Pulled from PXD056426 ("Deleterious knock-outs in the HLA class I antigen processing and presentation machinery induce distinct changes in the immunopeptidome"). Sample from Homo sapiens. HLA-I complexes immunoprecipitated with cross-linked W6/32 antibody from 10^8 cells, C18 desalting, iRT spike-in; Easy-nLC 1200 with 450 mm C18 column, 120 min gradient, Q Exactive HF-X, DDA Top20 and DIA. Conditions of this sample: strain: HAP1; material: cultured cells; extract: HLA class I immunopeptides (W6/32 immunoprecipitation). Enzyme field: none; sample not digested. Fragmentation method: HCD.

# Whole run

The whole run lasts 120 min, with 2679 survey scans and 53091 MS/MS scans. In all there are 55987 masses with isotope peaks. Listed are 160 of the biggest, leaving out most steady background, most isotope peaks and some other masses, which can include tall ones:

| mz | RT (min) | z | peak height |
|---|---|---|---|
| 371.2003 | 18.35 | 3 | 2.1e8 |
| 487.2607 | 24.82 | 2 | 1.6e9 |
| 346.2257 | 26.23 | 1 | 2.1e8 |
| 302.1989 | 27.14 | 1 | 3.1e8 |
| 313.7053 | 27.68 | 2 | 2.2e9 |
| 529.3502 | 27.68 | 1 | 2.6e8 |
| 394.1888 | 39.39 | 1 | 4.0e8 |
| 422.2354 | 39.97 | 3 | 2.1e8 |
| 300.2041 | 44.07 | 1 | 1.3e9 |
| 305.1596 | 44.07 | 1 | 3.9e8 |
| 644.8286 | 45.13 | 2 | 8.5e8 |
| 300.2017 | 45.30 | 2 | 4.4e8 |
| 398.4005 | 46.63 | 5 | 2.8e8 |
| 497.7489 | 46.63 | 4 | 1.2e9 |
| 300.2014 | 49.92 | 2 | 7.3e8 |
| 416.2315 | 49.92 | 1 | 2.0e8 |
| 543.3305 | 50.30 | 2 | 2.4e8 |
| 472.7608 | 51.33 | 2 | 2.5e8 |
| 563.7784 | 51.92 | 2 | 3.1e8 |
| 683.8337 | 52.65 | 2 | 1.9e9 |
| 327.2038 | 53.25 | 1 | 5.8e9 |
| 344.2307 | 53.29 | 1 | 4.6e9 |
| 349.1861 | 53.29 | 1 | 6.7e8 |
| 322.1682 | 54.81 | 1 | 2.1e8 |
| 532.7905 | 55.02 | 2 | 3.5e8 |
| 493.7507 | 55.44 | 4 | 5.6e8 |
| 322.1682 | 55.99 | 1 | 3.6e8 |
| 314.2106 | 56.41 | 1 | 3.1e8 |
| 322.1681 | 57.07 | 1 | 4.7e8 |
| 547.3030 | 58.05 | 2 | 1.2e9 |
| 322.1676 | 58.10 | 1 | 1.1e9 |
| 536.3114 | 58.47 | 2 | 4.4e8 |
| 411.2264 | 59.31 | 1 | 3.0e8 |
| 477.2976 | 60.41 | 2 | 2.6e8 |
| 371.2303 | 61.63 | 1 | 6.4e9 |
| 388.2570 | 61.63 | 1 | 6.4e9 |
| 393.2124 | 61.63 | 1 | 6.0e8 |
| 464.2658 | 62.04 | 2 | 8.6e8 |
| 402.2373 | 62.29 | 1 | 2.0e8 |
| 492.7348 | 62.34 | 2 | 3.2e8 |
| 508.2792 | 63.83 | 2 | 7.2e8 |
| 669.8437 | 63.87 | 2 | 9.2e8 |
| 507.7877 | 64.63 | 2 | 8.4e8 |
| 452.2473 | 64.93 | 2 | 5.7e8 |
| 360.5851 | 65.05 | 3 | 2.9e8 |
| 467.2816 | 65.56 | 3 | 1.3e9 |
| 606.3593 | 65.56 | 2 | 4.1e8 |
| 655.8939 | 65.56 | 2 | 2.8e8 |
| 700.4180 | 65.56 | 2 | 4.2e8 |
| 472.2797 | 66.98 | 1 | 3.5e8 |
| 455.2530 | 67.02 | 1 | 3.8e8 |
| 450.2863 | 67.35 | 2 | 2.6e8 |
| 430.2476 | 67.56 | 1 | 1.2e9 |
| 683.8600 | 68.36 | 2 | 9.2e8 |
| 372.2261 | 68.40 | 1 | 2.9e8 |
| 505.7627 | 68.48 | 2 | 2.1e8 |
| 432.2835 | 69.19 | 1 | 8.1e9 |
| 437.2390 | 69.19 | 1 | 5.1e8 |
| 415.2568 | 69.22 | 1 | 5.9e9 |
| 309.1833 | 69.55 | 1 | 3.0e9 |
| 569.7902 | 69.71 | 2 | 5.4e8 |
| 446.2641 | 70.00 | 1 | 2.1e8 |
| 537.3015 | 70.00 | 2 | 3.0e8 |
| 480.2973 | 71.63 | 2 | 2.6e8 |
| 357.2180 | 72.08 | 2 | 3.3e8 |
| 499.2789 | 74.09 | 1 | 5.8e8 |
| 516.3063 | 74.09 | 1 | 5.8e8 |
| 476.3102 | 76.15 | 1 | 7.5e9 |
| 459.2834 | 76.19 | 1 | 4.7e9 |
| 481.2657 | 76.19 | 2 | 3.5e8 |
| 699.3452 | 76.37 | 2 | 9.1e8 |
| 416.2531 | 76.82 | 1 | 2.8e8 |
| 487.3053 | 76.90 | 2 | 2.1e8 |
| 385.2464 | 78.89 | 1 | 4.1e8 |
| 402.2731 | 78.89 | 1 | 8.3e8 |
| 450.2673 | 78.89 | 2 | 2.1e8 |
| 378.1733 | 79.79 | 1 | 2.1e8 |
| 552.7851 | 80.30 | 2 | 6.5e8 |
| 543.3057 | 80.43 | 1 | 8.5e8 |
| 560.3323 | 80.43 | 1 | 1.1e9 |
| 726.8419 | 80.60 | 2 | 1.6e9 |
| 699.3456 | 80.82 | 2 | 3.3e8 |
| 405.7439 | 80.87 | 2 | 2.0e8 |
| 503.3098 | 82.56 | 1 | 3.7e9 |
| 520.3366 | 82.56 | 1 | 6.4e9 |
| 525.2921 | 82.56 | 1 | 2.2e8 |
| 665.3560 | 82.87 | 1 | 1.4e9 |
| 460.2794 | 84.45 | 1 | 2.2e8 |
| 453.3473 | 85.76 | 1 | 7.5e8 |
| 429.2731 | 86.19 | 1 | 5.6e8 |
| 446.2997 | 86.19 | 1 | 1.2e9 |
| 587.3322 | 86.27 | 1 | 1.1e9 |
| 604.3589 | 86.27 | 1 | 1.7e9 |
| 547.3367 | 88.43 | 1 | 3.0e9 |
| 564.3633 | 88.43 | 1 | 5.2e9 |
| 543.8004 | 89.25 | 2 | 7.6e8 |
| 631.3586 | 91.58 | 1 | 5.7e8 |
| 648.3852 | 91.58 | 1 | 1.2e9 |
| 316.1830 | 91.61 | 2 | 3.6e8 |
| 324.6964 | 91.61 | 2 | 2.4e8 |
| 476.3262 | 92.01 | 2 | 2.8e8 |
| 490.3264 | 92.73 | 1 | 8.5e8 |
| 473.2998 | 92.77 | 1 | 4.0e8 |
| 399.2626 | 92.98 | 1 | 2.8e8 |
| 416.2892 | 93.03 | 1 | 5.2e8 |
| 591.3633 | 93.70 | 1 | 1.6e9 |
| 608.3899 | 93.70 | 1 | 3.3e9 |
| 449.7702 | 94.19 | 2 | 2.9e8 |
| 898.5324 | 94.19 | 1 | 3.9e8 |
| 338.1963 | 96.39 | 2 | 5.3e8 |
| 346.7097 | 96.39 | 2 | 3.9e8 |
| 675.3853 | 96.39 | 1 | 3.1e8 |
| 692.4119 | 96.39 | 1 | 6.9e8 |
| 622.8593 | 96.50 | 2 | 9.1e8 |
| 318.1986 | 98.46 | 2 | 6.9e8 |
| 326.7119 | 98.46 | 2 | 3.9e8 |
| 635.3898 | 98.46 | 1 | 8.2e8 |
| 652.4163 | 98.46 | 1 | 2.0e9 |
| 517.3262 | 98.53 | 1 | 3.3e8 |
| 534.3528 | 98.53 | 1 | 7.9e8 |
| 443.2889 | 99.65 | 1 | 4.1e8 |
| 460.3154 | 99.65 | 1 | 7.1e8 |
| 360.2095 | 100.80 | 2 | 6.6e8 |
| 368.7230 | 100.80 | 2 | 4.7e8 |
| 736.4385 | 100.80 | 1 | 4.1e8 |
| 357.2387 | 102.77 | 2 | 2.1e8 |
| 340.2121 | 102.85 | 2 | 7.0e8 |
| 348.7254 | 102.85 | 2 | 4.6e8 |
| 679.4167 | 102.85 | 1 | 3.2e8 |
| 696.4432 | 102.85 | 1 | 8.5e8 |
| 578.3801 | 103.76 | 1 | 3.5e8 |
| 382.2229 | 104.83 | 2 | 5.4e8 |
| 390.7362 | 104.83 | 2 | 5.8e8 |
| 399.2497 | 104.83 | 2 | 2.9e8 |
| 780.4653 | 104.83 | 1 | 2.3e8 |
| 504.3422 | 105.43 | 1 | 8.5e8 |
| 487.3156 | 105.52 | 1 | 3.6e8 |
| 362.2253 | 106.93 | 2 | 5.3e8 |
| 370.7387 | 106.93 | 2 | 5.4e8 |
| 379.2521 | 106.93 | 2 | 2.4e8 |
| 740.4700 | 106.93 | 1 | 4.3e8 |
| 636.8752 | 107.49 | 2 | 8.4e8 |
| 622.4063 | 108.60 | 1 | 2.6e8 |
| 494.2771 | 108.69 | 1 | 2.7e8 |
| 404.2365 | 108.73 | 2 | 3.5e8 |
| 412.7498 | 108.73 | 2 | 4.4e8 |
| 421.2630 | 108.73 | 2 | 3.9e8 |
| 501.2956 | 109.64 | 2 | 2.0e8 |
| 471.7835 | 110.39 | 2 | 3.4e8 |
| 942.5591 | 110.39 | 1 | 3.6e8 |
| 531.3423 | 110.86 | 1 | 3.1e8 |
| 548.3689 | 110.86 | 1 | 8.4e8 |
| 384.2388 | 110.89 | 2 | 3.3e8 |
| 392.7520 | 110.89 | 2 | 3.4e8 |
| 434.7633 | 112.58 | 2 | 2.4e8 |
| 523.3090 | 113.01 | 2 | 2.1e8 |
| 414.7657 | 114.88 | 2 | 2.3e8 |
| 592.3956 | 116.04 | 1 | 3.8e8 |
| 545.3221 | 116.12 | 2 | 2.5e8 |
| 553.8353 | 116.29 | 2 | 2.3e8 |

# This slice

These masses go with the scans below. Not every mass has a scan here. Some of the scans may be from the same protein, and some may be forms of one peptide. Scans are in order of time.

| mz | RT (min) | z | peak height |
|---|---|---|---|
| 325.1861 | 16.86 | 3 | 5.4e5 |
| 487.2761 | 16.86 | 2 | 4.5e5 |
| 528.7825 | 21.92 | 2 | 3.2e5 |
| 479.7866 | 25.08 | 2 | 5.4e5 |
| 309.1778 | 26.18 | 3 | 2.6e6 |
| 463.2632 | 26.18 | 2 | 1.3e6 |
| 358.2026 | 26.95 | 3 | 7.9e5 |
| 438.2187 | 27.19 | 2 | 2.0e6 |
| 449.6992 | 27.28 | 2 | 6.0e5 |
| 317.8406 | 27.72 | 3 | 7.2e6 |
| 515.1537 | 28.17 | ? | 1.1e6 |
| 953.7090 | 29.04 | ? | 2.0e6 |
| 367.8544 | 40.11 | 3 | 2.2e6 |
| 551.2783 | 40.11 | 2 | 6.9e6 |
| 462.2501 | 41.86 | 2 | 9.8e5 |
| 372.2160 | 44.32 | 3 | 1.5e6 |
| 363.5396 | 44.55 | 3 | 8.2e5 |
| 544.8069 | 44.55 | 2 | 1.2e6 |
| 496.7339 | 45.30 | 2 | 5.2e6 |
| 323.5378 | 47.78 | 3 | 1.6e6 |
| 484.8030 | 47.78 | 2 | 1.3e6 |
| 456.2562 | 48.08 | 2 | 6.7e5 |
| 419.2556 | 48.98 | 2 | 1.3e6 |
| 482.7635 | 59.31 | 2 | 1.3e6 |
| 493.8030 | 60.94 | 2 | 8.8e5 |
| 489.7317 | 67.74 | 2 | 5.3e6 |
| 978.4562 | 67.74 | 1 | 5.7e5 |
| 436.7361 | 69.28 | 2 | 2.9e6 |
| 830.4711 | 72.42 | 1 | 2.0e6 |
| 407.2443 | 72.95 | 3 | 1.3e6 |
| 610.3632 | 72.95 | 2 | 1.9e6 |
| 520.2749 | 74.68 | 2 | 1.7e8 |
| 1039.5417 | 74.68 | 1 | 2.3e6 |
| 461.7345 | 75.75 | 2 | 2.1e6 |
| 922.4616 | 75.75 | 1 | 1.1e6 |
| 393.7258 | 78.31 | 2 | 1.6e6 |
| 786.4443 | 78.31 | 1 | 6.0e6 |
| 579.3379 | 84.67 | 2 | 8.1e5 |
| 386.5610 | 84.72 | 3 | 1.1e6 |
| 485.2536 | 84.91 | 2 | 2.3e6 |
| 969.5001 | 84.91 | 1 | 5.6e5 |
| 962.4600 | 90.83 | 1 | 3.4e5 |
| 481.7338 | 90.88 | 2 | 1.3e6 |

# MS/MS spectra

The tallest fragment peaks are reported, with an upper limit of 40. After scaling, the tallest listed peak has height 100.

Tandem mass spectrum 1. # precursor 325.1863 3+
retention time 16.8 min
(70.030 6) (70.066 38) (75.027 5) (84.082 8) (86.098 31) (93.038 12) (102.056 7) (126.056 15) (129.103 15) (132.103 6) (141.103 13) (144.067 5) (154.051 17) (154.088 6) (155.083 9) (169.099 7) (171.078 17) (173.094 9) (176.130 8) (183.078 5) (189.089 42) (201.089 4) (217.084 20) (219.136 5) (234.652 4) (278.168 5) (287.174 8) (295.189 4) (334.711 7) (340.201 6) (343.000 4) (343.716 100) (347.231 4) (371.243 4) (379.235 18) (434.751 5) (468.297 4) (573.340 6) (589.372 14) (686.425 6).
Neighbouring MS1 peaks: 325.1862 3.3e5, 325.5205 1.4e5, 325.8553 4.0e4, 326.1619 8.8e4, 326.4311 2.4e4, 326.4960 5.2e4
Peak labels:
Imm-P 70.066
Imm-K-17 84.082
Imm-L/I 86.098
Imm-E 102.056
y1 132.103
AP-28 internal 141.103
PG internal 155.083
AP internal 169.099
EA-28 internal 173.094
EA-18 internal 183.078
a2 189.089
EA internal 201.089
b2 217.084
y2 219.136
y6(2+) 295.189
y7-18(2+) 334.711
PGGK internal 340.201
y7(2+) 343.716
y3 347.231
GGKK internal 371.243
y8(2+) 379.235
y9-18(2+) 434.751
PGGKK internal 468.297
y6 589.372
y7 686.425
Rank 1: SEAPGGKKSL
Estimated confidence: 0.99

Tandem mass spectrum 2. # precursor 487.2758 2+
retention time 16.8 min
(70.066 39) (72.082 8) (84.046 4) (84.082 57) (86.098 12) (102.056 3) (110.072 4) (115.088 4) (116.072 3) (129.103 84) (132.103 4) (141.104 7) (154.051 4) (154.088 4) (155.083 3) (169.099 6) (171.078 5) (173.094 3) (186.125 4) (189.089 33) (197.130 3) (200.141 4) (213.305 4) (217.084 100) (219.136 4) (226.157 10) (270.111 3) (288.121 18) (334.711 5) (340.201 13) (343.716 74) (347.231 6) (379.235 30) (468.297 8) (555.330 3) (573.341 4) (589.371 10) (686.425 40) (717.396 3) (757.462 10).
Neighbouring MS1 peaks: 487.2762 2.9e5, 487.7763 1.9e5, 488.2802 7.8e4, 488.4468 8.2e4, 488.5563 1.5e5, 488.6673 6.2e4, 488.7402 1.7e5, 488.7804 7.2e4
Same neutral mass as scan 1, at another charge and at about the same time. Recurring here: scan 1's b2, y1, y2, y3, y6, y7, y7(2+) and y8(2+).
Peak labels:
Imm-P 70.066
Imm-E-18 84.046
Imm-K-17 84.082
Imm-L/I 86.098
Imm-E 102.056
y1 132.103
AP-28 internal 141.104
PG internal 155.083
AP internal 169.099
GK internal 186.125
a2 189.089
b2 217.084
y2 219.136
b3-18 270.111
b3 288.121
y7-18(2+) 334.711
PGGK internal 340.201
y7(2+) 343.716
y3 347.231
y8(2+) 379.235
PGGKK internal 468.297
PGGKKS internal 555.330
y6 589.371
y7 686.425
y8 757.462
Rank 1: SEAPGGKKSL
Estimated confidence: 0.99

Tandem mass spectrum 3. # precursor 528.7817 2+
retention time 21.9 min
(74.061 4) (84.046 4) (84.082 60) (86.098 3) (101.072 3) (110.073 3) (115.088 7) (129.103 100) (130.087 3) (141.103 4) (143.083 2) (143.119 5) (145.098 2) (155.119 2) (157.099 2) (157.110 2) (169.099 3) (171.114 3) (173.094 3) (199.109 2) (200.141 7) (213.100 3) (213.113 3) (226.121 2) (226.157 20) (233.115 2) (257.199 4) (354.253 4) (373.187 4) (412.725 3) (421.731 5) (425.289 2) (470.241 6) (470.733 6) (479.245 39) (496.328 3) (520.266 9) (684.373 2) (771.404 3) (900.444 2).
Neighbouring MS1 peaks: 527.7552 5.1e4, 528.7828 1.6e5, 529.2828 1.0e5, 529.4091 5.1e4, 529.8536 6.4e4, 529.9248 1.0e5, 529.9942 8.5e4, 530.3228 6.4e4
Peak labels:
Imm-T 74.061
Imm-E-18 84.046
y2 233.115
b3 373.187
b7(2+) 412.725
b4 470.241
precursor-17(2+) 520.266
y6 684.373
y7 771.404
y8 900.444
Rank 1: RESPPTRDV
Estimated confidence: 0.90

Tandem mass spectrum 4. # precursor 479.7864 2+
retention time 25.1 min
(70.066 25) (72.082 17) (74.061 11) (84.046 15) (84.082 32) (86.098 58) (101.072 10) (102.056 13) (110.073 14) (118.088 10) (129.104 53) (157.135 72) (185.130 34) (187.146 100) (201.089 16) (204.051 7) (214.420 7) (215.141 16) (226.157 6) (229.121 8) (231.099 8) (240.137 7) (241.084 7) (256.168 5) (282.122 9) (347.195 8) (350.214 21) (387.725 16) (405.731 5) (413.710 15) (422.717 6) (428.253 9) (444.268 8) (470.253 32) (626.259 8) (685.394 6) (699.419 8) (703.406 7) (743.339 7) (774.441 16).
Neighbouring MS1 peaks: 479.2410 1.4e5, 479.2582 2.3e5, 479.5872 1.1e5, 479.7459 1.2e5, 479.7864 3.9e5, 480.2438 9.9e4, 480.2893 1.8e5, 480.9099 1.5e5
Peak labels:
Imm-V 72.082
Imm-E-18 84.046
Imm-K-17 84.082
Imm-L/I 86.098
Imm-E 102.056
a2 157.135
b2 185.130
y2-18 201.089
b3 256.168
y3 347.195
y7(2+) 387.725
y4-18 428.253
y8(2+) 444.268
y6-18 685.394
y6 703.406
y7 774.441
Rank 1: ALAEKVKEA
Estimated confidence: 0.99

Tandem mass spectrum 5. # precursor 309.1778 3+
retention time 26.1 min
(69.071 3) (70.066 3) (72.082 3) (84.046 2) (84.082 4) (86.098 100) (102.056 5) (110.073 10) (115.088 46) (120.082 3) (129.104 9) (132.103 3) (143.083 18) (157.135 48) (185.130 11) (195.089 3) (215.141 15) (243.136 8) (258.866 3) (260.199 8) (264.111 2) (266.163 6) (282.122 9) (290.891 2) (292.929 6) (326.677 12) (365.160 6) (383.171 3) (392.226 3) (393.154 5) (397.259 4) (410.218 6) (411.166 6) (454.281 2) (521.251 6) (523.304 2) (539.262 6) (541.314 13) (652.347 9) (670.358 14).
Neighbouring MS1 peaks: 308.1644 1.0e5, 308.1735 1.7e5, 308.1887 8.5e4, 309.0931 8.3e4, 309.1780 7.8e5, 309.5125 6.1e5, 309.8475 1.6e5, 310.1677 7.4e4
Peak labels:
Imm-E-18 84.046
Imm-K-17 84.082
Imm-L/I 86.098
Imm-E 102.056
Imm-H 110.073
a2 115.088
y1 132.103
b2 143.083
AI-28 internal 157.135
AI internal 185.130
GH internal 195.089
IE-28 internal 215.141
IE internal 243.136
y2 260.199
SGH-18 internal 264.111
HK internal 266.163
SGH internal 282.122
y6-18(2+) 326.677
y7(2+) 392.226
y3 397.259
SGHK internal 410.218
ESGH internal 411.166
y4 454.281
y5-18 523.304
y5 541.314
y6-18 652.347
y6 670.358
Rank 1: AAIESGHKL
Estimated confidence: 0.99

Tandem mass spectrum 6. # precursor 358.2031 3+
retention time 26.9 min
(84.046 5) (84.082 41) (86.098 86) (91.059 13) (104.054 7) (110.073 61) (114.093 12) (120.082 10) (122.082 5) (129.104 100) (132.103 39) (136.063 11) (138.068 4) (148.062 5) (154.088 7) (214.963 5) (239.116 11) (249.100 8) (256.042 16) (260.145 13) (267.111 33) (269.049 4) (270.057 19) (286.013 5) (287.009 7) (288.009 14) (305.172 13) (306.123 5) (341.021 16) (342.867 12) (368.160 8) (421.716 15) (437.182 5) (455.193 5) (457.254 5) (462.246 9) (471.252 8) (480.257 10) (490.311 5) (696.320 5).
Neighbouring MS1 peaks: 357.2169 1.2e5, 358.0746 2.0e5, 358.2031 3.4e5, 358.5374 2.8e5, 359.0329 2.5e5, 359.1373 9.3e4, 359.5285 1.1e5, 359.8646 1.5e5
Peak labels:
Imm-E-18 84.046
Imm-K-17 84.082
Imm-L/I 86.098
Imm-M 104.054
Imm-H 110.073
y1-18 114.093
y1 132.103
a2 239.116
b2-18 249.100
KM internal 260.145
b2 267.111
b3 368.160
b7(2+) 421.716
b4-18 437.182
b4 455.193
b8-18(2+) 462.246
b8(2+) 471.252
y4 490.311
b6-18 696.320
Rank 1: HETSKMKVL
Estimated confidence: 0.99

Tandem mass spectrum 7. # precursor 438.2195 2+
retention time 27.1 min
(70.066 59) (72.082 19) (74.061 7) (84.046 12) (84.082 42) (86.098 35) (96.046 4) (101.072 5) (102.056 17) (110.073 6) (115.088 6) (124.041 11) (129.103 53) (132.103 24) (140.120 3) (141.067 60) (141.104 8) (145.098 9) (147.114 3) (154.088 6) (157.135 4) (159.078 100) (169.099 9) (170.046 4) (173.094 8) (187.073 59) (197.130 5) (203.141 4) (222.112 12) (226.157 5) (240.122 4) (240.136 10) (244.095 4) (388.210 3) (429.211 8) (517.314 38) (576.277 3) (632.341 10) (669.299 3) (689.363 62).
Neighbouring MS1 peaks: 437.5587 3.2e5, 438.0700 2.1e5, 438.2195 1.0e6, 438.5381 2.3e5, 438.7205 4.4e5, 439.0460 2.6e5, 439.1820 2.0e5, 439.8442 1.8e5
Peak labels:
Imm-T 74.061
Imm-E-18 84.046
Imm-L/I 86.098
Imm-E 102.056
y1 132.103
TA-28 internal 145.098
a2 159.078
TA internal 173.094
b2 187.073
y2 203.141
b3 244.095
precursor-18(2+) 429.211
y5 517.314
y6 632.341
y7 689.363
Rank 1: GEGDGRTAL
Estimated confidence: 0.99

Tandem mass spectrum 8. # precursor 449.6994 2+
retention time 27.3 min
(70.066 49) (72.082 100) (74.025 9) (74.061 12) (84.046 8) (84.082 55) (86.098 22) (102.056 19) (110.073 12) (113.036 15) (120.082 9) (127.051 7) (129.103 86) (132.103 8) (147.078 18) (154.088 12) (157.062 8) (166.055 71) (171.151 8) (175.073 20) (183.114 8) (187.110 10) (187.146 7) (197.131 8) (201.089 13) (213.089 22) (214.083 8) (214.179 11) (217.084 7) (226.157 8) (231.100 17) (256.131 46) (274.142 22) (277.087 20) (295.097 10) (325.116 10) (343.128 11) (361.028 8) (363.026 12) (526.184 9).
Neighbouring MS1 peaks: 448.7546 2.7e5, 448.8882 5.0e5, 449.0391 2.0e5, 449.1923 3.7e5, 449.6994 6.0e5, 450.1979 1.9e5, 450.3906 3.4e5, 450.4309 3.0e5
Peak labels:
Imm-V 72.082
Imm-E-18 84.046
Imm-E 102.056
a2 147.078
b2-18 157.062
y1 166.055
b2 175.073
y2-64 231.100
b3-18 256.131
b3 274.142
y2-18 277.087
y2 295.097
y5 526.184
Rank 1: SSVVSGSEM[Oxidation]
Estimated confidence: 0.99

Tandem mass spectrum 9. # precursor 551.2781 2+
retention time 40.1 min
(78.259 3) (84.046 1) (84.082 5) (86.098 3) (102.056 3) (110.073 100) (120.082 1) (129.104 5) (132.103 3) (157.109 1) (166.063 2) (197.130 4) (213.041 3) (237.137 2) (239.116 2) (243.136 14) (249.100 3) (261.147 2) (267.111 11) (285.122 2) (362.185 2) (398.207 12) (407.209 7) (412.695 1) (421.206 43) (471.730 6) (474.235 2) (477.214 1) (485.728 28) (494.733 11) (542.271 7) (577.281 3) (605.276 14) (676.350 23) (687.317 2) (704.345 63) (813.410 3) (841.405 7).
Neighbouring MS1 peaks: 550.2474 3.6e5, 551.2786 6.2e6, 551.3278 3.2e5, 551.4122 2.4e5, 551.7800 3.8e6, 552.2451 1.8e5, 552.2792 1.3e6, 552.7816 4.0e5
Peak labels:
Imm-E-18 84.046
Imm-L/I 86.098
Imm-E 102.056
Imm-H 110.073
y1 132.103
VH internal 237.137
HE-28 internal 239.116
y2-18 243.136
HE-18 internal 249.100
y2 261.147
HE internal 267.111
y3 398.207
b7-17(2+) 412.695
b7(2+) 421.206
b4 474.235
b8-17(2+) 477.214
b8(2+) 485.728
precursor-18(2+) 542.271
a5 577.281
b5 605.276
a6 676.350
b6-17 687.317
b6 704.345
a7 813.410
b7 841.405
Rank 1: RETSMVHEL
Estimated confidence: 0.99

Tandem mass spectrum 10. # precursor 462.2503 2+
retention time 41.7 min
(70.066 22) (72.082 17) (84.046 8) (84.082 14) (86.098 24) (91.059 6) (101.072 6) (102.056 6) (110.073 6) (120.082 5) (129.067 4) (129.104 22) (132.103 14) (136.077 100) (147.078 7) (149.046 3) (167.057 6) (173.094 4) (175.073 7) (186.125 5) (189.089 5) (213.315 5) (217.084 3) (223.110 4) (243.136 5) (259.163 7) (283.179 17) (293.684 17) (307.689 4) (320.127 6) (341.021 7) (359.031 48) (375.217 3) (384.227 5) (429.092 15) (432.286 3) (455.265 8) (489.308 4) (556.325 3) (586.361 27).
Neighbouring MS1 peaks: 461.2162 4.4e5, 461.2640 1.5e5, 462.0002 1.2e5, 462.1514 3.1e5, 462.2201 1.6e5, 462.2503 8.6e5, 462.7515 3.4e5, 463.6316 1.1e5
Peak labels:
Imm-P 70.066
Imm-K-17 84.082
Imm-L/I 86.098
y1 132.103
Imm-Y 136.077
a2 147.078
TA internal 173.094
b2 175.073
GK internal 186.125
PGK internal 283.179
y6(2+) 293.684
b3-18 320.127
y7(2+) 375.217
PGKT internal 384.227
y4 432.286
PGKTA internal 455.265
y5 489.308
y6 586.361
Rank 1: SSYPGKTAL
Estimated confidence: 0.99

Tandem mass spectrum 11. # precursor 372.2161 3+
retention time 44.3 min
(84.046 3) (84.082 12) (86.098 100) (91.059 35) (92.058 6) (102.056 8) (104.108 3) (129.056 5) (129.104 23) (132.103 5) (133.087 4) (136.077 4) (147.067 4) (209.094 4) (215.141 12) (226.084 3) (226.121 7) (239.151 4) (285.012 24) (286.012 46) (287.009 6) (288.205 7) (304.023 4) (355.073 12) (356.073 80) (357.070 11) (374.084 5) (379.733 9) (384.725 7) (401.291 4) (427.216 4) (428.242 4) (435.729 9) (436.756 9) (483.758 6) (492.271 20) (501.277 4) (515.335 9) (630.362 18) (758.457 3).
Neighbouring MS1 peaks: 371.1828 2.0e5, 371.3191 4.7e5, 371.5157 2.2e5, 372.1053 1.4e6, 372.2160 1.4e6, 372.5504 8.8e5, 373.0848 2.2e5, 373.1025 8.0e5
Peak labels:
Imm-E-18 84.046
Imm-K-17 84.082
Imm-L/I 86.098
Imm-E 102.056
y1 132.103
a2 215.141
y2 288.205
y6(2+) 379.733
y3 401.291
y7-17(2+) 428.242
y7(2+) 436.756
b8-17(2+) 483.758
b8(2+) 492.271
y8(2+) 501.277
y4 515.335
y5 630.362
y6 758.457
Rank 1: LENKDNIRL
Estimated confidence: 0.99

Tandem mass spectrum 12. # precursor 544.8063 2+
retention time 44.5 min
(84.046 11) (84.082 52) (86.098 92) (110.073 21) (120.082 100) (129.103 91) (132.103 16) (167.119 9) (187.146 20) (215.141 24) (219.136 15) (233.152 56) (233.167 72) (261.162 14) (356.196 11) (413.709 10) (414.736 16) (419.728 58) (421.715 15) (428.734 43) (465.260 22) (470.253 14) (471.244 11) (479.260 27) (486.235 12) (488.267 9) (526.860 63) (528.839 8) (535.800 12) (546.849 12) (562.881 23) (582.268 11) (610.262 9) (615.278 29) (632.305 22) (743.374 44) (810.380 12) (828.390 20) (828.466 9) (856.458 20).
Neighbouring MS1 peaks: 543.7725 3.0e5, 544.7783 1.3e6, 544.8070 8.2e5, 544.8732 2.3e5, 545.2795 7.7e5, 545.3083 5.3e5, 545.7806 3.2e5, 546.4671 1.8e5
Peak labels:
Imm-E-18 84.046
Imm-K-17 84.082
Imm-L/I 86.098
y1 132.103
y2-18 215.141
y2 233.152
b7-18(2+) 419.728
b7(2+) 428.734
b8-18(2+) 470.253
b8(2+) 479.260
b4 486.235
precursor-18(2+) 535.800
b5 615.278
b6 743.374
a7 828.466
b7 856.458
Rank 1: REAEEKLTL
Estimated confidence: 0.99

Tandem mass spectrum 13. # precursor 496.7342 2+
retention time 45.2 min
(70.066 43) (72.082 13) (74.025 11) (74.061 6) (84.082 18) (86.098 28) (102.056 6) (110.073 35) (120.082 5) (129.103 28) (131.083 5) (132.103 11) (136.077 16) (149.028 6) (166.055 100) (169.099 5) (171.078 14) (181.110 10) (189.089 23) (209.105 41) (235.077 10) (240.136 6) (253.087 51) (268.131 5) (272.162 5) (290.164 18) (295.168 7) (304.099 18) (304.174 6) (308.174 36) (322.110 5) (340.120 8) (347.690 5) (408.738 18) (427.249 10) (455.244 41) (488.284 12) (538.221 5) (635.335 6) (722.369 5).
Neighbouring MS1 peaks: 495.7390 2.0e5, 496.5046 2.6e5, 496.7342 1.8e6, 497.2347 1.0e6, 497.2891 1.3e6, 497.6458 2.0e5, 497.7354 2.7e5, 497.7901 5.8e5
Peak labels:
Imm-P 70.066
Imm-V 72.082
Imm-T 74.061
y1-64 102.056
Imm-H 110.073
Imm-F 120.082
y1 166.055
a2 181.110
y2-64 189.089
b2 209.105
y2-18 235.077
y2 253.087
b3-18 290.164
b3 308.174
y3-18 322.110
y3 340.120
a4 427.249
b4 455.244
y5 538.221
b6-18 635.335
b7-18 722.369
Rank 1: HAVFPTSSM[Oxidation]
Estimated confidence: 0.99

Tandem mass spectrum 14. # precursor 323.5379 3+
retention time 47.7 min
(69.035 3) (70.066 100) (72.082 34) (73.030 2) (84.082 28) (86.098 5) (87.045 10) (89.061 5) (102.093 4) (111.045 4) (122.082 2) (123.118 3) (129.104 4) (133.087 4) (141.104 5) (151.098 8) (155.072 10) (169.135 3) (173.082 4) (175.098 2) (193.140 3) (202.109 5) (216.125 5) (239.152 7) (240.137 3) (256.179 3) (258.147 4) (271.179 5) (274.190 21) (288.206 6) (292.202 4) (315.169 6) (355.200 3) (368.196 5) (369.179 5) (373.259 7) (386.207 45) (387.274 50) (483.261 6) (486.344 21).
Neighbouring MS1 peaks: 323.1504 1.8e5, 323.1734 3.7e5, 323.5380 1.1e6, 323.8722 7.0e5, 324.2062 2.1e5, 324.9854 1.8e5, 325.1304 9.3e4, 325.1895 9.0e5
Peak labels:
Imm-P 70.066
Imm-V 72.082
Imm-K-17 84.082
Imm-L/I 86.098
b2-18 240.137
VR internal 256.179
b2 258.147
y2-17 271.179
y2 288.206
y5(2+) 292.202
b4-18 368.196
b4-17 369.179
b4 386.207
y3 387.274
b5 483.261
y4 486.344
Rank 1: KEAGPVVRL
Estimated confidence: 0.95

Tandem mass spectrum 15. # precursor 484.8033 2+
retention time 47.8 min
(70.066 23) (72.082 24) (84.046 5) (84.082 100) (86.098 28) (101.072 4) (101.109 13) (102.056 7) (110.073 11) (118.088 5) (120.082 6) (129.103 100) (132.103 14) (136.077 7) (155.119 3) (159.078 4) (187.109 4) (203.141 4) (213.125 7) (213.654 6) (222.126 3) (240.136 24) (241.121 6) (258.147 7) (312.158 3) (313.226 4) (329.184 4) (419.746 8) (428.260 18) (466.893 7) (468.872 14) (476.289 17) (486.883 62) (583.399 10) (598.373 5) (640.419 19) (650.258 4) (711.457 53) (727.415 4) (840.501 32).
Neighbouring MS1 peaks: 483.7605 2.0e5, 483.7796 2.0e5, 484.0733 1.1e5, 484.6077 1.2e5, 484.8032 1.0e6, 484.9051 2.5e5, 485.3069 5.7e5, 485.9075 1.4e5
Peak labels:
Imm-P 70.066
Imm-V 72.082
Imm-E-18 84.046
Imm-K-17 84.082
Imm-L/I 86.098
a1 101.109
Imm-E 102.056
y1 132.103
b2-18 240.136
b2-17 241.121
b2 258.147
b3-17 312.158
b3 329.184
precursor-17(2+) 476.289
y5 583.399
y6 640.419
y7 711.457
y8 840.501
Rank 1: KEAGPVVRL
Estimated confidence: 0.99

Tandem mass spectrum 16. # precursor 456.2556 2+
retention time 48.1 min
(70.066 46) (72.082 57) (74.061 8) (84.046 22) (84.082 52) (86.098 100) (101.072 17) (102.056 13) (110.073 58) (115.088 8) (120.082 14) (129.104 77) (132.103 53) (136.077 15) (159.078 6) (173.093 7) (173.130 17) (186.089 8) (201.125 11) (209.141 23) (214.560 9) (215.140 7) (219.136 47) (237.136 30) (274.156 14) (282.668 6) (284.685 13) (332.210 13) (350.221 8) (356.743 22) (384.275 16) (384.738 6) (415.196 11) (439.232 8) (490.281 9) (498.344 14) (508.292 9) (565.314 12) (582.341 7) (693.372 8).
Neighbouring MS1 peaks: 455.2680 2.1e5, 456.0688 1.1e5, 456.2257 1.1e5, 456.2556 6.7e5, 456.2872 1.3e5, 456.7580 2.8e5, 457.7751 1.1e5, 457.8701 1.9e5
Peak labels:
Imm-V 72.082
Imm-T 74.061
Imm-Q-17 84.046
Imm-L/I 86.098
Imm-Q 101.072
Imm-H 110.073
y1 132.103
GT internal 159.078
GQ internal 186.089
y2-18 201.125
a2 209.141
y2 219.136
b2 237.136
b6-18(2+) 274.156
b3-18 332.210
b3 350.221
b5-18 490.281
b5 508.292
b6 565.314
b7 693.372
Rank 1: HVLGTGQSL
Estimated confidence: 0.99

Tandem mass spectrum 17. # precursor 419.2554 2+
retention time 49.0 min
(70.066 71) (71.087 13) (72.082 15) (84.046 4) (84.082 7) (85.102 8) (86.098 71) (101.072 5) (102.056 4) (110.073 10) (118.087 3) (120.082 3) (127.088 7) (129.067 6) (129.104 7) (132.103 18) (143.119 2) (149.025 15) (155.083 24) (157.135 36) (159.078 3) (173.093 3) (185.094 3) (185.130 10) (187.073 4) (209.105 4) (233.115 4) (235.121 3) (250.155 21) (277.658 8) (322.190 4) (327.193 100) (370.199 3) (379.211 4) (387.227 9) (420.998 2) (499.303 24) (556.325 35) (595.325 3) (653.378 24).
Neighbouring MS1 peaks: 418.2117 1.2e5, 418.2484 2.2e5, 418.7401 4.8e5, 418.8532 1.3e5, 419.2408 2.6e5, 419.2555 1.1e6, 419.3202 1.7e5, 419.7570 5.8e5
Peak labels:
Imm-P 70.066
Imm-V 72.082
Imm-L/I 86.098
y1 118.087
PG-28 internal 127.088
PG internal 155.083
a2 157.135
b2 185.130
y5(2+) 250.155
y7(2+) 327.193
y5 499.303
y6 556.325
y7 653.378
Rank 1: ALPGPARGV
Estimated confidence: 0.85
Competing matches: LAPGPLGRG (0.10)
The fragments do not clearly separate these candidates.

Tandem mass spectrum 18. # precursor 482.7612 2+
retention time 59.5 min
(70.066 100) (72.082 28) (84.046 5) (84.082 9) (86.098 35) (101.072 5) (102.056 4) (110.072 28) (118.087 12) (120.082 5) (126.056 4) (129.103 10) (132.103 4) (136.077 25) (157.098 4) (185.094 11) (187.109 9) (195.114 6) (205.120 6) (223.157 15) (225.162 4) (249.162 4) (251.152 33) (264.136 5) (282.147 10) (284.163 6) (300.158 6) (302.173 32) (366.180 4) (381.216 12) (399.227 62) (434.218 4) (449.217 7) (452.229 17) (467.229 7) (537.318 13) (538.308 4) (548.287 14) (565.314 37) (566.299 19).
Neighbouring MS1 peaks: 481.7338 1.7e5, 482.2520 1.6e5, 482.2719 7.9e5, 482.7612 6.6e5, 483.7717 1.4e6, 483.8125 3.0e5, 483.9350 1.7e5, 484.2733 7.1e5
Peak labels:
Imm-P 70.066
Imm-V 72.082
Imm-L/I 86.098
Imm-H 110.072
y1 118.087
PS-28 internal 157.098
PS internal 185.094
y2-18 187.109
PP internal 195.114
y2 205.120
a2 223.157
b2 251.152
PPS-18 internal 264.136
PPS internal 282.147
y3-18 284.163
y3 302.173
b3 366.180
y4-18 381.216
y4 399.227
b4-18 449.217
b4 467.229
a5 538.308
b5-18 548.287
b5 566.299
Rank 1: HLDTVPPSV
Estimated confidence: 0.90

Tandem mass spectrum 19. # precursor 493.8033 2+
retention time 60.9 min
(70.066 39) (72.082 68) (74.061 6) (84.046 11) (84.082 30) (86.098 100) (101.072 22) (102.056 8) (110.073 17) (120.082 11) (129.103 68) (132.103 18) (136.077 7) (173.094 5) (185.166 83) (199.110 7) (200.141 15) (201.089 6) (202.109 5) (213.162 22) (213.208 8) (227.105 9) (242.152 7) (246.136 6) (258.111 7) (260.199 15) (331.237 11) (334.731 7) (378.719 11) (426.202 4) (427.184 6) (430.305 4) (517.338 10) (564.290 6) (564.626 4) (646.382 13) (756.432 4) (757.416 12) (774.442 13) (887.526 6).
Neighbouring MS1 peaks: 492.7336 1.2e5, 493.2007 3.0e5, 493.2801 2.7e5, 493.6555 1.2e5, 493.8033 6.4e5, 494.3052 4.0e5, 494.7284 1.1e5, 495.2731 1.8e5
Peak labels:
Imm-V 72.082
Imm-E-18 84.046
Imm-K-17 84.082
Imm-L/I 86.098
Imm-Q 101.072
Imm-E 102.056
y1 132.103
a2 185.166
AK internal 200.141
b2 213.162
LQ internal 242.152
QE internal 258.111
y2 260.199
y3 331.237
y7-18(2+) 378.719
y4 430.305
y5 517.338
y6 646.382
y7-18 756.432
y7-17 757.416
y7 774.442
y8 887.526
Rank 1: VLQESVAKL
Estimated confidence: 0.99

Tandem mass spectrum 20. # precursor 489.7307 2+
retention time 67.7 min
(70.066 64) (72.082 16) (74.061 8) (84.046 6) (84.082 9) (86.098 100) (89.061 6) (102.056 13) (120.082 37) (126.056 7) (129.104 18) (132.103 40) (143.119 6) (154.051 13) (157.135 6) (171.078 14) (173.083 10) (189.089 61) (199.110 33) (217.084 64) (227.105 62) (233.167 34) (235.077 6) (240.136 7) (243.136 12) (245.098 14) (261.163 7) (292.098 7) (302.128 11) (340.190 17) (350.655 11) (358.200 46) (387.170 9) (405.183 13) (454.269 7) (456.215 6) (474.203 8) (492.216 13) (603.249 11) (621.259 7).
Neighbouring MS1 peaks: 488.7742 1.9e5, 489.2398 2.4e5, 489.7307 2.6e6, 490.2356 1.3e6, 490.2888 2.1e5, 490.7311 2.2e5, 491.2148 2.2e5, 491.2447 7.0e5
Peak labels:
Imm-P 70.066
Imm-E-18 84.046
Imm-L/I 86.098
Imm-E 102.056
y1 132.103
a2 189.089
PE-28 internal 199.110
b2 217.084
PE internal 227.105
SM[Oxidation] internal 235.077
y2-18 243.136
M[Oxidation]P internal 245.098
GSM[Oxidation] internal 292.098
y3-18 340.190
y3 358.200
LGSM[Oxidation] internal 405.183
b5-18 456.215
b6-18 603.249
b6 621.259
Rank 1: SELGSM[Oxidation]PEL
Estimated confidence: 0.99

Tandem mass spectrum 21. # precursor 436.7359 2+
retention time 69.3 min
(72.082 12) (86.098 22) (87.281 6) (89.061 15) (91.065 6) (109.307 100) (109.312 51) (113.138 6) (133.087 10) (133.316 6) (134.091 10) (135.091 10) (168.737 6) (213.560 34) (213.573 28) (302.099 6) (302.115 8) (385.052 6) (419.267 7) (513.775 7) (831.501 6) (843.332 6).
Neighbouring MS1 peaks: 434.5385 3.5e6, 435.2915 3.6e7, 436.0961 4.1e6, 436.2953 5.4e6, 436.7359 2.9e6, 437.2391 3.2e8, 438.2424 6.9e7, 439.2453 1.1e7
Peak labels: none
Rank 1: unassigned

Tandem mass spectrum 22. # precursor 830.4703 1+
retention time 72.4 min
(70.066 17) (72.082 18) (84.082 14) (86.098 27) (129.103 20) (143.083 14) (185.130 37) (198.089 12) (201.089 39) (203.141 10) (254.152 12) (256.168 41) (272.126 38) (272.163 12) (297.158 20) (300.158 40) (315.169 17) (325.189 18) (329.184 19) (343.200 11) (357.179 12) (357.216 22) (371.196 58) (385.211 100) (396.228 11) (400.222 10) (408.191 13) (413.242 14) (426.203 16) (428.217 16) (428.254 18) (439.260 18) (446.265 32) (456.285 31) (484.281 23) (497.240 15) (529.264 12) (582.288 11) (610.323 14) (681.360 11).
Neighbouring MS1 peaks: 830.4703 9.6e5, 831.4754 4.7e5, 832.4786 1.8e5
Peak labels:
Imm-V 72.082
Imm-L/I 86.098
b2 185.130
y2 203.141
b3 256.168
AAE internal 272.126
y3-18 272.163
AEV internal 300.158
VGSA internal 315.169
y4-18 329.184
AEVG internal 357.179
a4 357.216
AAEV internal 371.196
b4 385.211
y5-18 428.254
y5 446.265
a5 456.285
b5 484.281
b7-18 610.323
b8-18 681.360
Rank 1: LAAEVGSAL
Estimated confidence: 0.99

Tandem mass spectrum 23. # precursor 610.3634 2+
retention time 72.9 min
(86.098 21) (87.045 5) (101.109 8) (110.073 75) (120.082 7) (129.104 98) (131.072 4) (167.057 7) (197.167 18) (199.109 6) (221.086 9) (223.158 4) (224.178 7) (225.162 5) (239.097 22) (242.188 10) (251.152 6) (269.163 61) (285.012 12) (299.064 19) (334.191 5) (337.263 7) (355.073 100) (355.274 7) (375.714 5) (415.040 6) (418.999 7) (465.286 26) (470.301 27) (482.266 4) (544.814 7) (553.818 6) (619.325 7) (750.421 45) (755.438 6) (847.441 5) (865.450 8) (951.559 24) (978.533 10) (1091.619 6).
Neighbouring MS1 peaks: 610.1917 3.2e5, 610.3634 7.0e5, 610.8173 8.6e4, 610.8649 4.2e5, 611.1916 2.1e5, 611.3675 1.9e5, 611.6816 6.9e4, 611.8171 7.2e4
Peak labels:
Imm-L/I 86.098
a1 101.109
Imm-H 110.073
TP internal 199.109
b2-18 224.178
b2-17 225.162
b2 242.188
y2-18 251.152
y2 269.163
PVH internal 334.191
b3-18 337.263
b3 355.274
y7(2+) 375.714
y4 465.286
b4 470.301
PSTPV internal 482.266
b10(2+) 544.814
PSTPVH internal 619.325
y7 750.421
b7 755.438
y8-18 847.441
y8 865.450
b9 951.559
y9 978.533
y10 1091.619
Rank 1: KLLDPSTPVHI
Estimated confidence: 0.99

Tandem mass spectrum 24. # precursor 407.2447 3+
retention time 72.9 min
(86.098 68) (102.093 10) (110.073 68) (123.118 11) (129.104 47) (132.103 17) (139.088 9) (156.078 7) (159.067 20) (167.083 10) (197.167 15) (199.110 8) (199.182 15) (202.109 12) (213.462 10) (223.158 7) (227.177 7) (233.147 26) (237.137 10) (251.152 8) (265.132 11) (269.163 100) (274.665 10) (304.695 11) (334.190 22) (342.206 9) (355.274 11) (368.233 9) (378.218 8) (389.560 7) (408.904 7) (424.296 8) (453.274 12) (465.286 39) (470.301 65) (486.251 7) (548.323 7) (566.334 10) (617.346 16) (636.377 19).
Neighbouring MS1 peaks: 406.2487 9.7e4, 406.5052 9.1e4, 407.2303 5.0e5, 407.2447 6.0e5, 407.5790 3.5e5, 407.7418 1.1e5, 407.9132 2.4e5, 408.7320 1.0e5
The same neutral mass as scan 23, in a different charge state and at about the same time. Recurring here: scan 23's b3, b4, y2 and y4.
Peak labels:
Imm-L/I 86.098
Imm-H 110.073
y1 132.103
TP internal 199.110
LL-28 internal 199.182
LL internal 227.177
y4(2+) 233.147
VH internal 237.137
y2-18 251.152
y2 269.163
y5-18(2+) 274.665
PVH internal 334.190
LLD internal 342.206
b3 355.274
y3 368.233
b7(2+) 378.218
b4-17 453.274
y4 465.286
b4 470.301
y5-18 548.323
y5 566.334
b6-18 636.377
Rank 1: KLLDPSTPVHI
Estimated confidence: 0.99

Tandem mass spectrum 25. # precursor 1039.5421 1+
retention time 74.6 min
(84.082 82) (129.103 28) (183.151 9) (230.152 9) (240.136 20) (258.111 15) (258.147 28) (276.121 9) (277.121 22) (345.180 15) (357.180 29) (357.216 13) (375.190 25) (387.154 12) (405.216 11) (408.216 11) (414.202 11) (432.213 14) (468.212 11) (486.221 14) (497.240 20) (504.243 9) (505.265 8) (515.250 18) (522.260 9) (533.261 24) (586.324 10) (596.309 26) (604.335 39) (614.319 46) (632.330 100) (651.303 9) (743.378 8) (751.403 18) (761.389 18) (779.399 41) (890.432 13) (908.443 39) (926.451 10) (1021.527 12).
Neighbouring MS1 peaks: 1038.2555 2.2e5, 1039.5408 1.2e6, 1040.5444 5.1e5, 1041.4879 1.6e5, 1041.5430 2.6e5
Peak labels:
Imm-K-17 84.082
a2 230.152
SST-18 internal 258.111
b2 258.147
SST internal 276.121
FE internal 277.121
b3 345.180
SSTV internal 375.190
y3 408.216
b4-18 414.202
b4 432.213
a5 505.265
b5-18 515.250
b5 533.261
a6 604.335
b6-18 614.319
b6 632.330
a7 751.403
b7-18 761.389
b7 779.399
b8-18 890.432
b8 908.443
precursor-18 1021.527
Rank 1: KESSTVFEL
Estimated confidence: 0.99

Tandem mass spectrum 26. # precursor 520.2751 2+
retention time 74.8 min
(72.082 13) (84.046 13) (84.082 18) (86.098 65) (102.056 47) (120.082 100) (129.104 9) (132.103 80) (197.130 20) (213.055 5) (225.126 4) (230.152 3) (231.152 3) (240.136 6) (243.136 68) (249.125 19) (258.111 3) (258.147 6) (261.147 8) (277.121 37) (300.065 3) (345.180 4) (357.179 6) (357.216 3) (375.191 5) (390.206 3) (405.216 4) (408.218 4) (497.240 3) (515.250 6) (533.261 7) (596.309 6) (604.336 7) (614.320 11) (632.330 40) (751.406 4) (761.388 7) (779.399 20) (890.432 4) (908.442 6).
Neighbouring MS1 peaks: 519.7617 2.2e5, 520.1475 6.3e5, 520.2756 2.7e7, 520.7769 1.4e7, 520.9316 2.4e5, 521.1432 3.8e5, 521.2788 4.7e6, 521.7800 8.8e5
Same neutral mass as scan 25, at another charge and at about the same time. Recurring here: scan 25's b2, b3, b5, b6, b7, b8 and y3.
Peak labels:
Imm-V 72.082
Imm-E-18 84.046
Imm-K-17 84.082
Imm-L/I 86.098
Imm-E 102.056
Imm-F 120.082
y1 132.103
a2 230.152
b2-18 240.136
y2-18 243.136
FE-28 internal 249.125
b2 258.147
y2 261.147
FE internal 277.121
b3 345.180
SSTV internal 375.191
b7(2+) 390.206
y3 408.218
b5-18 515.250
b5 533.261
a6 604.336
b6-18 614.320
b6 632.330
a7 751.406
b7-18 761.388
b7 779.399
b8-18 890.432
b8 908.442
Rank 1: KESSTVFEL
Estimated confidence: 0.99

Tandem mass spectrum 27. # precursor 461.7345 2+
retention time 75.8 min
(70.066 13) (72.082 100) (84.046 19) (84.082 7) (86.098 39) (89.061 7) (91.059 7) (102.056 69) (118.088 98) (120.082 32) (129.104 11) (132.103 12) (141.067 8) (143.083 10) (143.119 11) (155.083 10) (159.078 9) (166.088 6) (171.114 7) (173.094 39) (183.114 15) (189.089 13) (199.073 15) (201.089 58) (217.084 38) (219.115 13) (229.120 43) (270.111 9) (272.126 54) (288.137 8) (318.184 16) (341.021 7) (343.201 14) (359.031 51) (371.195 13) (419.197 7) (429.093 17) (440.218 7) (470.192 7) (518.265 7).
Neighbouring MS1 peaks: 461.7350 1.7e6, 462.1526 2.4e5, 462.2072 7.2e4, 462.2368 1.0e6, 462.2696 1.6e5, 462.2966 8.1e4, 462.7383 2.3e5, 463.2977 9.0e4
Peak labels:
Imm-V 72.082
Imm-E-18 84.046
Imm-E 102.056
y1 118.088
Imm-F 120.082
AS-18 internal 141.067
AV-28 internal 143.119
AS internal 159.078
AV internal 171.114
a2 173.094
SE-28 internal 189.089
SE-18 internal 199.073
b2 201.089
SE internal 217.084
FA internal 219.115
y2-18 229.120
b3 272.126
AVF internal 318.184
a4 343.201
b4 371.195
b5 518.265
Rank 1: AEAVFASEV
Estimated confidence: 0.99

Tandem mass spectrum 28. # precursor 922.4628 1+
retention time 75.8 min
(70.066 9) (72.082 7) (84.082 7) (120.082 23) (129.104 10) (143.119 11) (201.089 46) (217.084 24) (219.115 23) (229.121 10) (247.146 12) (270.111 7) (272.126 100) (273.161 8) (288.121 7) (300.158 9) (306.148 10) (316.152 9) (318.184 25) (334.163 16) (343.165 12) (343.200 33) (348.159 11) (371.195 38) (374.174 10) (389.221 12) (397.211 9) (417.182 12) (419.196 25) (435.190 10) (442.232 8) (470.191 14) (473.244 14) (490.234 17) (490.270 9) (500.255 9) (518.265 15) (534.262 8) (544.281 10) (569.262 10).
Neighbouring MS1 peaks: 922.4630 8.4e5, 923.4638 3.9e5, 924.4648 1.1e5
The same neutral mass as scan 27, at another charge and at about the same time. Shared peaks include scan 27's b2, b3, b4 and b5.
Peak labels:
Imm-V 72.082
Imm-F 120.082
b2 201.089
y2-18 229.121
ASE-18 internal 270.111
b3 272.126
ASE internal 288.121
EAV internal 300.158
FAS internal 306.148
y3-18 316.152
AVF internal 318.184
y3 334.163
a4 343.200
b4 371.195
AVFA internal 389.221
FASE internal 435.190
a5 490.270
b5-18 500.255
b5 518.265
y5-18 534.262
Rank 1: AEAVFASEV
Estimated confidence: 0.99

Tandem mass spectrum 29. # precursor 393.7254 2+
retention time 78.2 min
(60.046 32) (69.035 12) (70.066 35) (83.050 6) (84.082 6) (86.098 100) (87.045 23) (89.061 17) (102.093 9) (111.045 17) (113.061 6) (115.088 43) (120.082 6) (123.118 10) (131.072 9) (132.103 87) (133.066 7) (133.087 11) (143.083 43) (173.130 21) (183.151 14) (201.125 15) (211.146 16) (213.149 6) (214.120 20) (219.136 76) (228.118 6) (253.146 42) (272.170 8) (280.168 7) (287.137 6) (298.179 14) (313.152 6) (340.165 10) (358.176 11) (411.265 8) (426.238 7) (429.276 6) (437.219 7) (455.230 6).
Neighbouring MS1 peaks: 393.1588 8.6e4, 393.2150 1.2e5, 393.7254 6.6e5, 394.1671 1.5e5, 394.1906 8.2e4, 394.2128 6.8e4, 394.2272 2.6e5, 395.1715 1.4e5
Peak labels:
Imm-S 60.046
Imm-P 70.066
Imm-L/I 86.098
a2 115.088
y1 132.103
b2 143.083
PL-28 internal 183.151
y2-18 201.125
PL internal 211.146
b3 214.120
y2 219.136
SPL-18 internal 280.168
AAGS internal 287.137
SPL internal 298.179
AGSP internal 313.152
b5-18 340.165
b5 358.176
y4-18 411.265
y4 429.276
b6-18 437.219
b6 455.230
Rank 1: AAAGSPLSL
Estimated confidence: 0.95

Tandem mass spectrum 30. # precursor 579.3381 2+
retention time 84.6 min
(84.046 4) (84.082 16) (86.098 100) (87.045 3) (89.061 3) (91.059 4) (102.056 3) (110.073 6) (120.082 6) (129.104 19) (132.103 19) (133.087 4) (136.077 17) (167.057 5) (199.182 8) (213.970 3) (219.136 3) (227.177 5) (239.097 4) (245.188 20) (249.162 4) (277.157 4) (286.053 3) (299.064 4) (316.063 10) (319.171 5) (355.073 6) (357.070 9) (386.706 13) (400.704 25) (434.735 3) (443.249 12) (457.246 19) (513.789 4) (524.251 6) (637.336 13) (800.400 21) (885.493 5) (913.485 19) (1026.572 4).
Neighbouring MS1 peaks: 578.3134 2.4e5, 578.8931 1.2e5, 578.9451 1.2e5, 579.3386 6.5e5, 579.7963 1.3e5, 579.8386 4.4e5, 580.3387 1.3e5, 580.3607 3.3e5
Peak labels:
Imm-E-18 84.046
Imm-K-17 84.082
Imm-L/I 86.098
Imm-E 102.056
Imm-H 110.073
y1 132.103
Imm-Y 136.077
y2-18 227.177
y2 245.188
LY-28 internal 249.162
LY internal 277.157
b5(2+) 319.171
b6(2+) 400.704
b7(2+) 457.246
b8(2+) 513.789
b4 524.251
b5 637.336
b6 800.400
a7 885.493
b7 913.485
b8 1026.572
Rank 1: KEEHLYILI
Estimated confidence: 0.99

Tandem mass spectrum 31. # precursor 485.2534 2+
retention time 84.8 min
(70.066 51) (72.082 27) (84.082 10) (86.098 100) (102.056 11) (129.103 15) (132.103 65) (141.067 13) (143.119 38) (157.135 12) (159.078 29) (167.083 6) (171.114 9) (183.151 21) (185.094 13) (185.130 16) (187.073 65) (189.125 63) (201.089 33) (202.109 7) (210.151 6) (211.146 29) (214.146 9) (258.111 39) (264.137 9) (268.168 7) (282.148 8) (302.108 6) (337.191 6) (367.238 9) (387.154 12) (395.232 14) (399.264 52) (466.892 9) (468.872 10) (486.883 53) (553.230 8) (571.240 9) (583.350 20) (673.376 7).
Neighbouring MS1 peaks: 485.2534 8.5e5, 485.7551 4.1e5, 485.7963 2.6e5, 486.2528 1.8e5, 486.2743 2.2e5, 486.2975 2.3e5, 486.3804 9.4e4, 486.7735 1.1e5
Peak labels:
Imm-P 70.066
Imm-L/I 86.098
Imm-E 102.056
y1 132.103
a2 159.078
PS-18 internal 167.083
y2-18 171.114
PL-28 internal 183.151
PS internal 185.094
b2 187.073
y2 189.125
EA internal 201.089
PL internal 211.146
b3 258.111
PSP-18 internal 264.137
PLG internal 268.168
PSP internal 282.148
b4 387.154
PSPL internal 395.232
y4 399.264
b6-18 553.230
b6 571.240
y6 583.350
Rank 1: GEAEPSPLGL
Estimated confidence: 0.99

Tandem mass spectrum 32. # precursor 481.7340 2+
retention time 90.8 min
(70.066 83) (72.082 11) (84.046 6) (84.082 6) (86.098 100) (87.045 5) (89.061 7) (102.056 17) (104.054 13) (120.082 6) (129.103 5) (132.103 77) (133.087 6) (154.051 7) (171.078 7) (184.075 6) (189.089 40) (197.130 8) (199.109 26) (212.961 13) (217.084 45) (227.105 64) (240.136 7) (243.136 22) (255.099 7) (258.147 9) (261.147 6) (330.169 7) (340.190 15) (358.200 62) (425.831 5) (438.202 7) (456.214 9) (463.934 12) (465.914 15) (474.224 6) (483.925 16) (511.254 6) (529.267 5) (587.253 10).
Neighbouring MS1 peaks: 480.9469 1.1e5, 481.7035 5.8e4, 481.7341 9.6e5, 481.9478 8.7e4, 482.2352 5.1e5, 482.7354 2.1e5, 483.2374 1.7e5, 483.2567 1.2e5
Against scan 20, the neutral mass is about 15.99 Da lighter. Recurring here: scan 20's b2, y1 and y3.
Peak labels:
Imm-P 70.066
Imm-E-18 84.046
Imm-L/I 86.098
Imm-E 102.056
Imm-M 104.054
y1 132.103
a2 189.089
PE-28 internal 199.109
b2 217.084
PE internal 227.105
LGS-18 internal 240.136
y2-18 243.136
LGS internal 258.147
y2 261.147
b3 330.169
y3-18 340.190
y3 358.200
b5-18 456.214
b5 474.224
b6-18 587.253
Rank 1: SELGSMPEL
Estimated confidence: 0.99

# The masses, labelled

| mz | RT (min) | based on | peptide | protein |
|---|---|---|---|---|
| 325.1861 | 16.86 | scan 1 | SEAPGGKKSL | GSE1 |
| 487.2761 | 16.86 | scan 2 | SEAPGGKKSL | GSE1 |
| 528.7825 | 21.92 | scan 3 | RESPPTRDV | PCNT |
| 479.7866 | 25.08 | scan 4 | ALAEKVKEA | GEMIN4 |
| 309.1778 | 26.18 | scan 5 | AAIESGHKL | PPRC1 |
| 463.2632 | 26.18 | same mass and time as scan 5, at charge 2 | AAIESGHKL | PPRC1 |
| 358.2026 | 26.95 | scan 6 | HETSKMKVL | MAGED1 (or a close relative) |
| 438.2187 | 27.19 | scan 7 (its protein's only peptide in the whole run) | GEGDGRTAL | AGAP1 (rests on one peptide) |
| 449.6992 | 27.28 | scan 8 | SSVVSGSEM[Oxidation] | ELP1 |
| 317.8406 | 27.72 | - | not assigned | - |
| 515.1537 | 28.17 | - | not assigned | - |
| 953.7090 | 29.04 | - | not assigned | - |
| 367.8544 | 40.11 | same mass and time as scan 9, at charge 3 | RETSMVHEL | SEC61A1 |
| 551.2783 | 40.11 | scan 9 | RETSMVHEL | SEC61A1 |
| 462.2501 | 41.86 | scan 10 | SSYPGKTAL | LRRK1 |
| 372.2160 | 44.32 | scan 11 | LENKDNIRL | ATG3 |
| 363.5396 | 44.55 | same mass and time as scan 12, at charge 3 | REAEEKLTL | PCNT |
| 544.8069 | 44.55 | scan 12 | REAEEKLTL | PCNT |
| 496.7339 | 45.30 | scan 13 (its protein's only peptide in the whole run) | HAVFPTSSM[Oxidation] | ADD2 (rests on one peptide) |
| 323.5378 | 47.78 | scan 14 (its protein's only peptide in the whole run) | KEAGPVVRL | DLG3 (rests on one peptide) |
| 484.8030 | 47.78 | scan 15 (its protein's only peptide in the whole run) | KEAGPVVRL | DLG3 (rests on one peptide) |
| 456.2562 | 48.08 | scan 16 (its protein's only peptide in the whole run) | HVLGTGQSL | HIVEP1 (rests on one peptide) |
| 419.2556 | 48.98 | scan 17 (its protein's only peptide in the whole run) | ALPGPARGV | LZTS2 (rests on one peptide) |
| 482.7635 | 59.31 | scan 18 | HLDTVPPSV | LRRK1 |
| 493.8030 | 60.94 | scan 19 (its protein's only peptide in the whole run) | VLQESVAKL | PRODH (rests on one peptide) |
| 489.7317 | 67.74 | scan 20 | SELGSM[Oxidation]PEL | LARS1 |
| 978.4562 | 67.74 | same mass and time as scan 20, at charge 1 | SELGSM[Oxidation]PEL | LARS1 |
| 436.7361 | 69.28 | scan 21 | not assigned | - |
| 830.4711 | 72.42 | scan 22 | LAAEVGSAL | PNMA8A |
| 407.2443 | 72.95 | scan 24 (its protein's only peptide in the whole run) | KLLDPSTPVHI | DCAF16 (rests on one peptide) |
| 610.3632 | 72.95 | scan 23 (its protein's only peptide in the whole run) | KLLDPSTPVHI | DCAF16 (rests on one peptide) |
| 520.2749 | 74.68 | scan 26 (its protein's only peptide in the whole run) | KESSTVFEL | ELOB (rests on one peptide) |
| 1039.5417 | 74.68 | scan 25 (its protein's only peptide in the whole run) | KESSTVFEL | ELOB (rests on one peptide) |
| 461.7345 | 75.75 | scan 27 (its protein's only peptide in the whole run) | AEAVFASEV | FBLL1 (or a close relative) (rests on one peptide) |
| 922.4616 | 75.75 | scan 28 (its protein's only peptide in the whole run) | AEAVFASEV | FBLL1 (or a close relative) (rests on one peptide) |
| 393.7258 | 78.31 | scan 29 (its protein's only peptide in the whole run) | AAAGSPLSL | ZNF385A (rests on one peptide) |
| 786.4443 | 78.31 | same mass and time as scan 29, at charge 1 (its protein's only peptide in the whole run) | AAAGSPLSL | ZNF385A (rests on one peptide) |
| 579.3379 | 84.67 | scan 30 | KEEHLYILI | MAGED1 |
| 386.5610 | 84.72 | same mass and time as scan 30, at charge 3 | KEEHLYILI | MAGED1 |
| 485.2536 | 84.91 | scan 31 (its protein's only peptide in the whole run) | GEAEPSPLGL | CHKA (rests on one peptide) |
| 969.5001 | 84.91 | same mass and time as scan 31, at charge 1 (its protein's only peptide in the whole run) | GEAEPSPLGL | CHKA (rests on one peptide) |
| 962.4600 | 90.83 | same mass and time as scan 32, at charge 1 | SELGSMPEL | LARS1 |
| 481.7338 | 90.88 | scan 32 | SELGSMPEL | LARS1 |

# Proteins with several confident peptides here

- Scans 3 and 12: 2 peptides of Pericentrin (PCNT, O95613). These scans cover residues 761-769 and 3247-3255 of its 3336 residues.
- Scans 6 and 30: 2 peptides of Melanoma-associated antigen D1 (MAGED1, Q9Y5V3). These scans cover residues 533-541 and 640-648 of its 778 residues. 1 of the peptides could also come from a close relative.
- Scans 10 and 18: 2 peptides of Leucine-rich repeat serine/threonine-protein kinase 1 (LRRK1, Q38SD2). These scans cover residues 248-256 and 559-567 of its 2015 residues.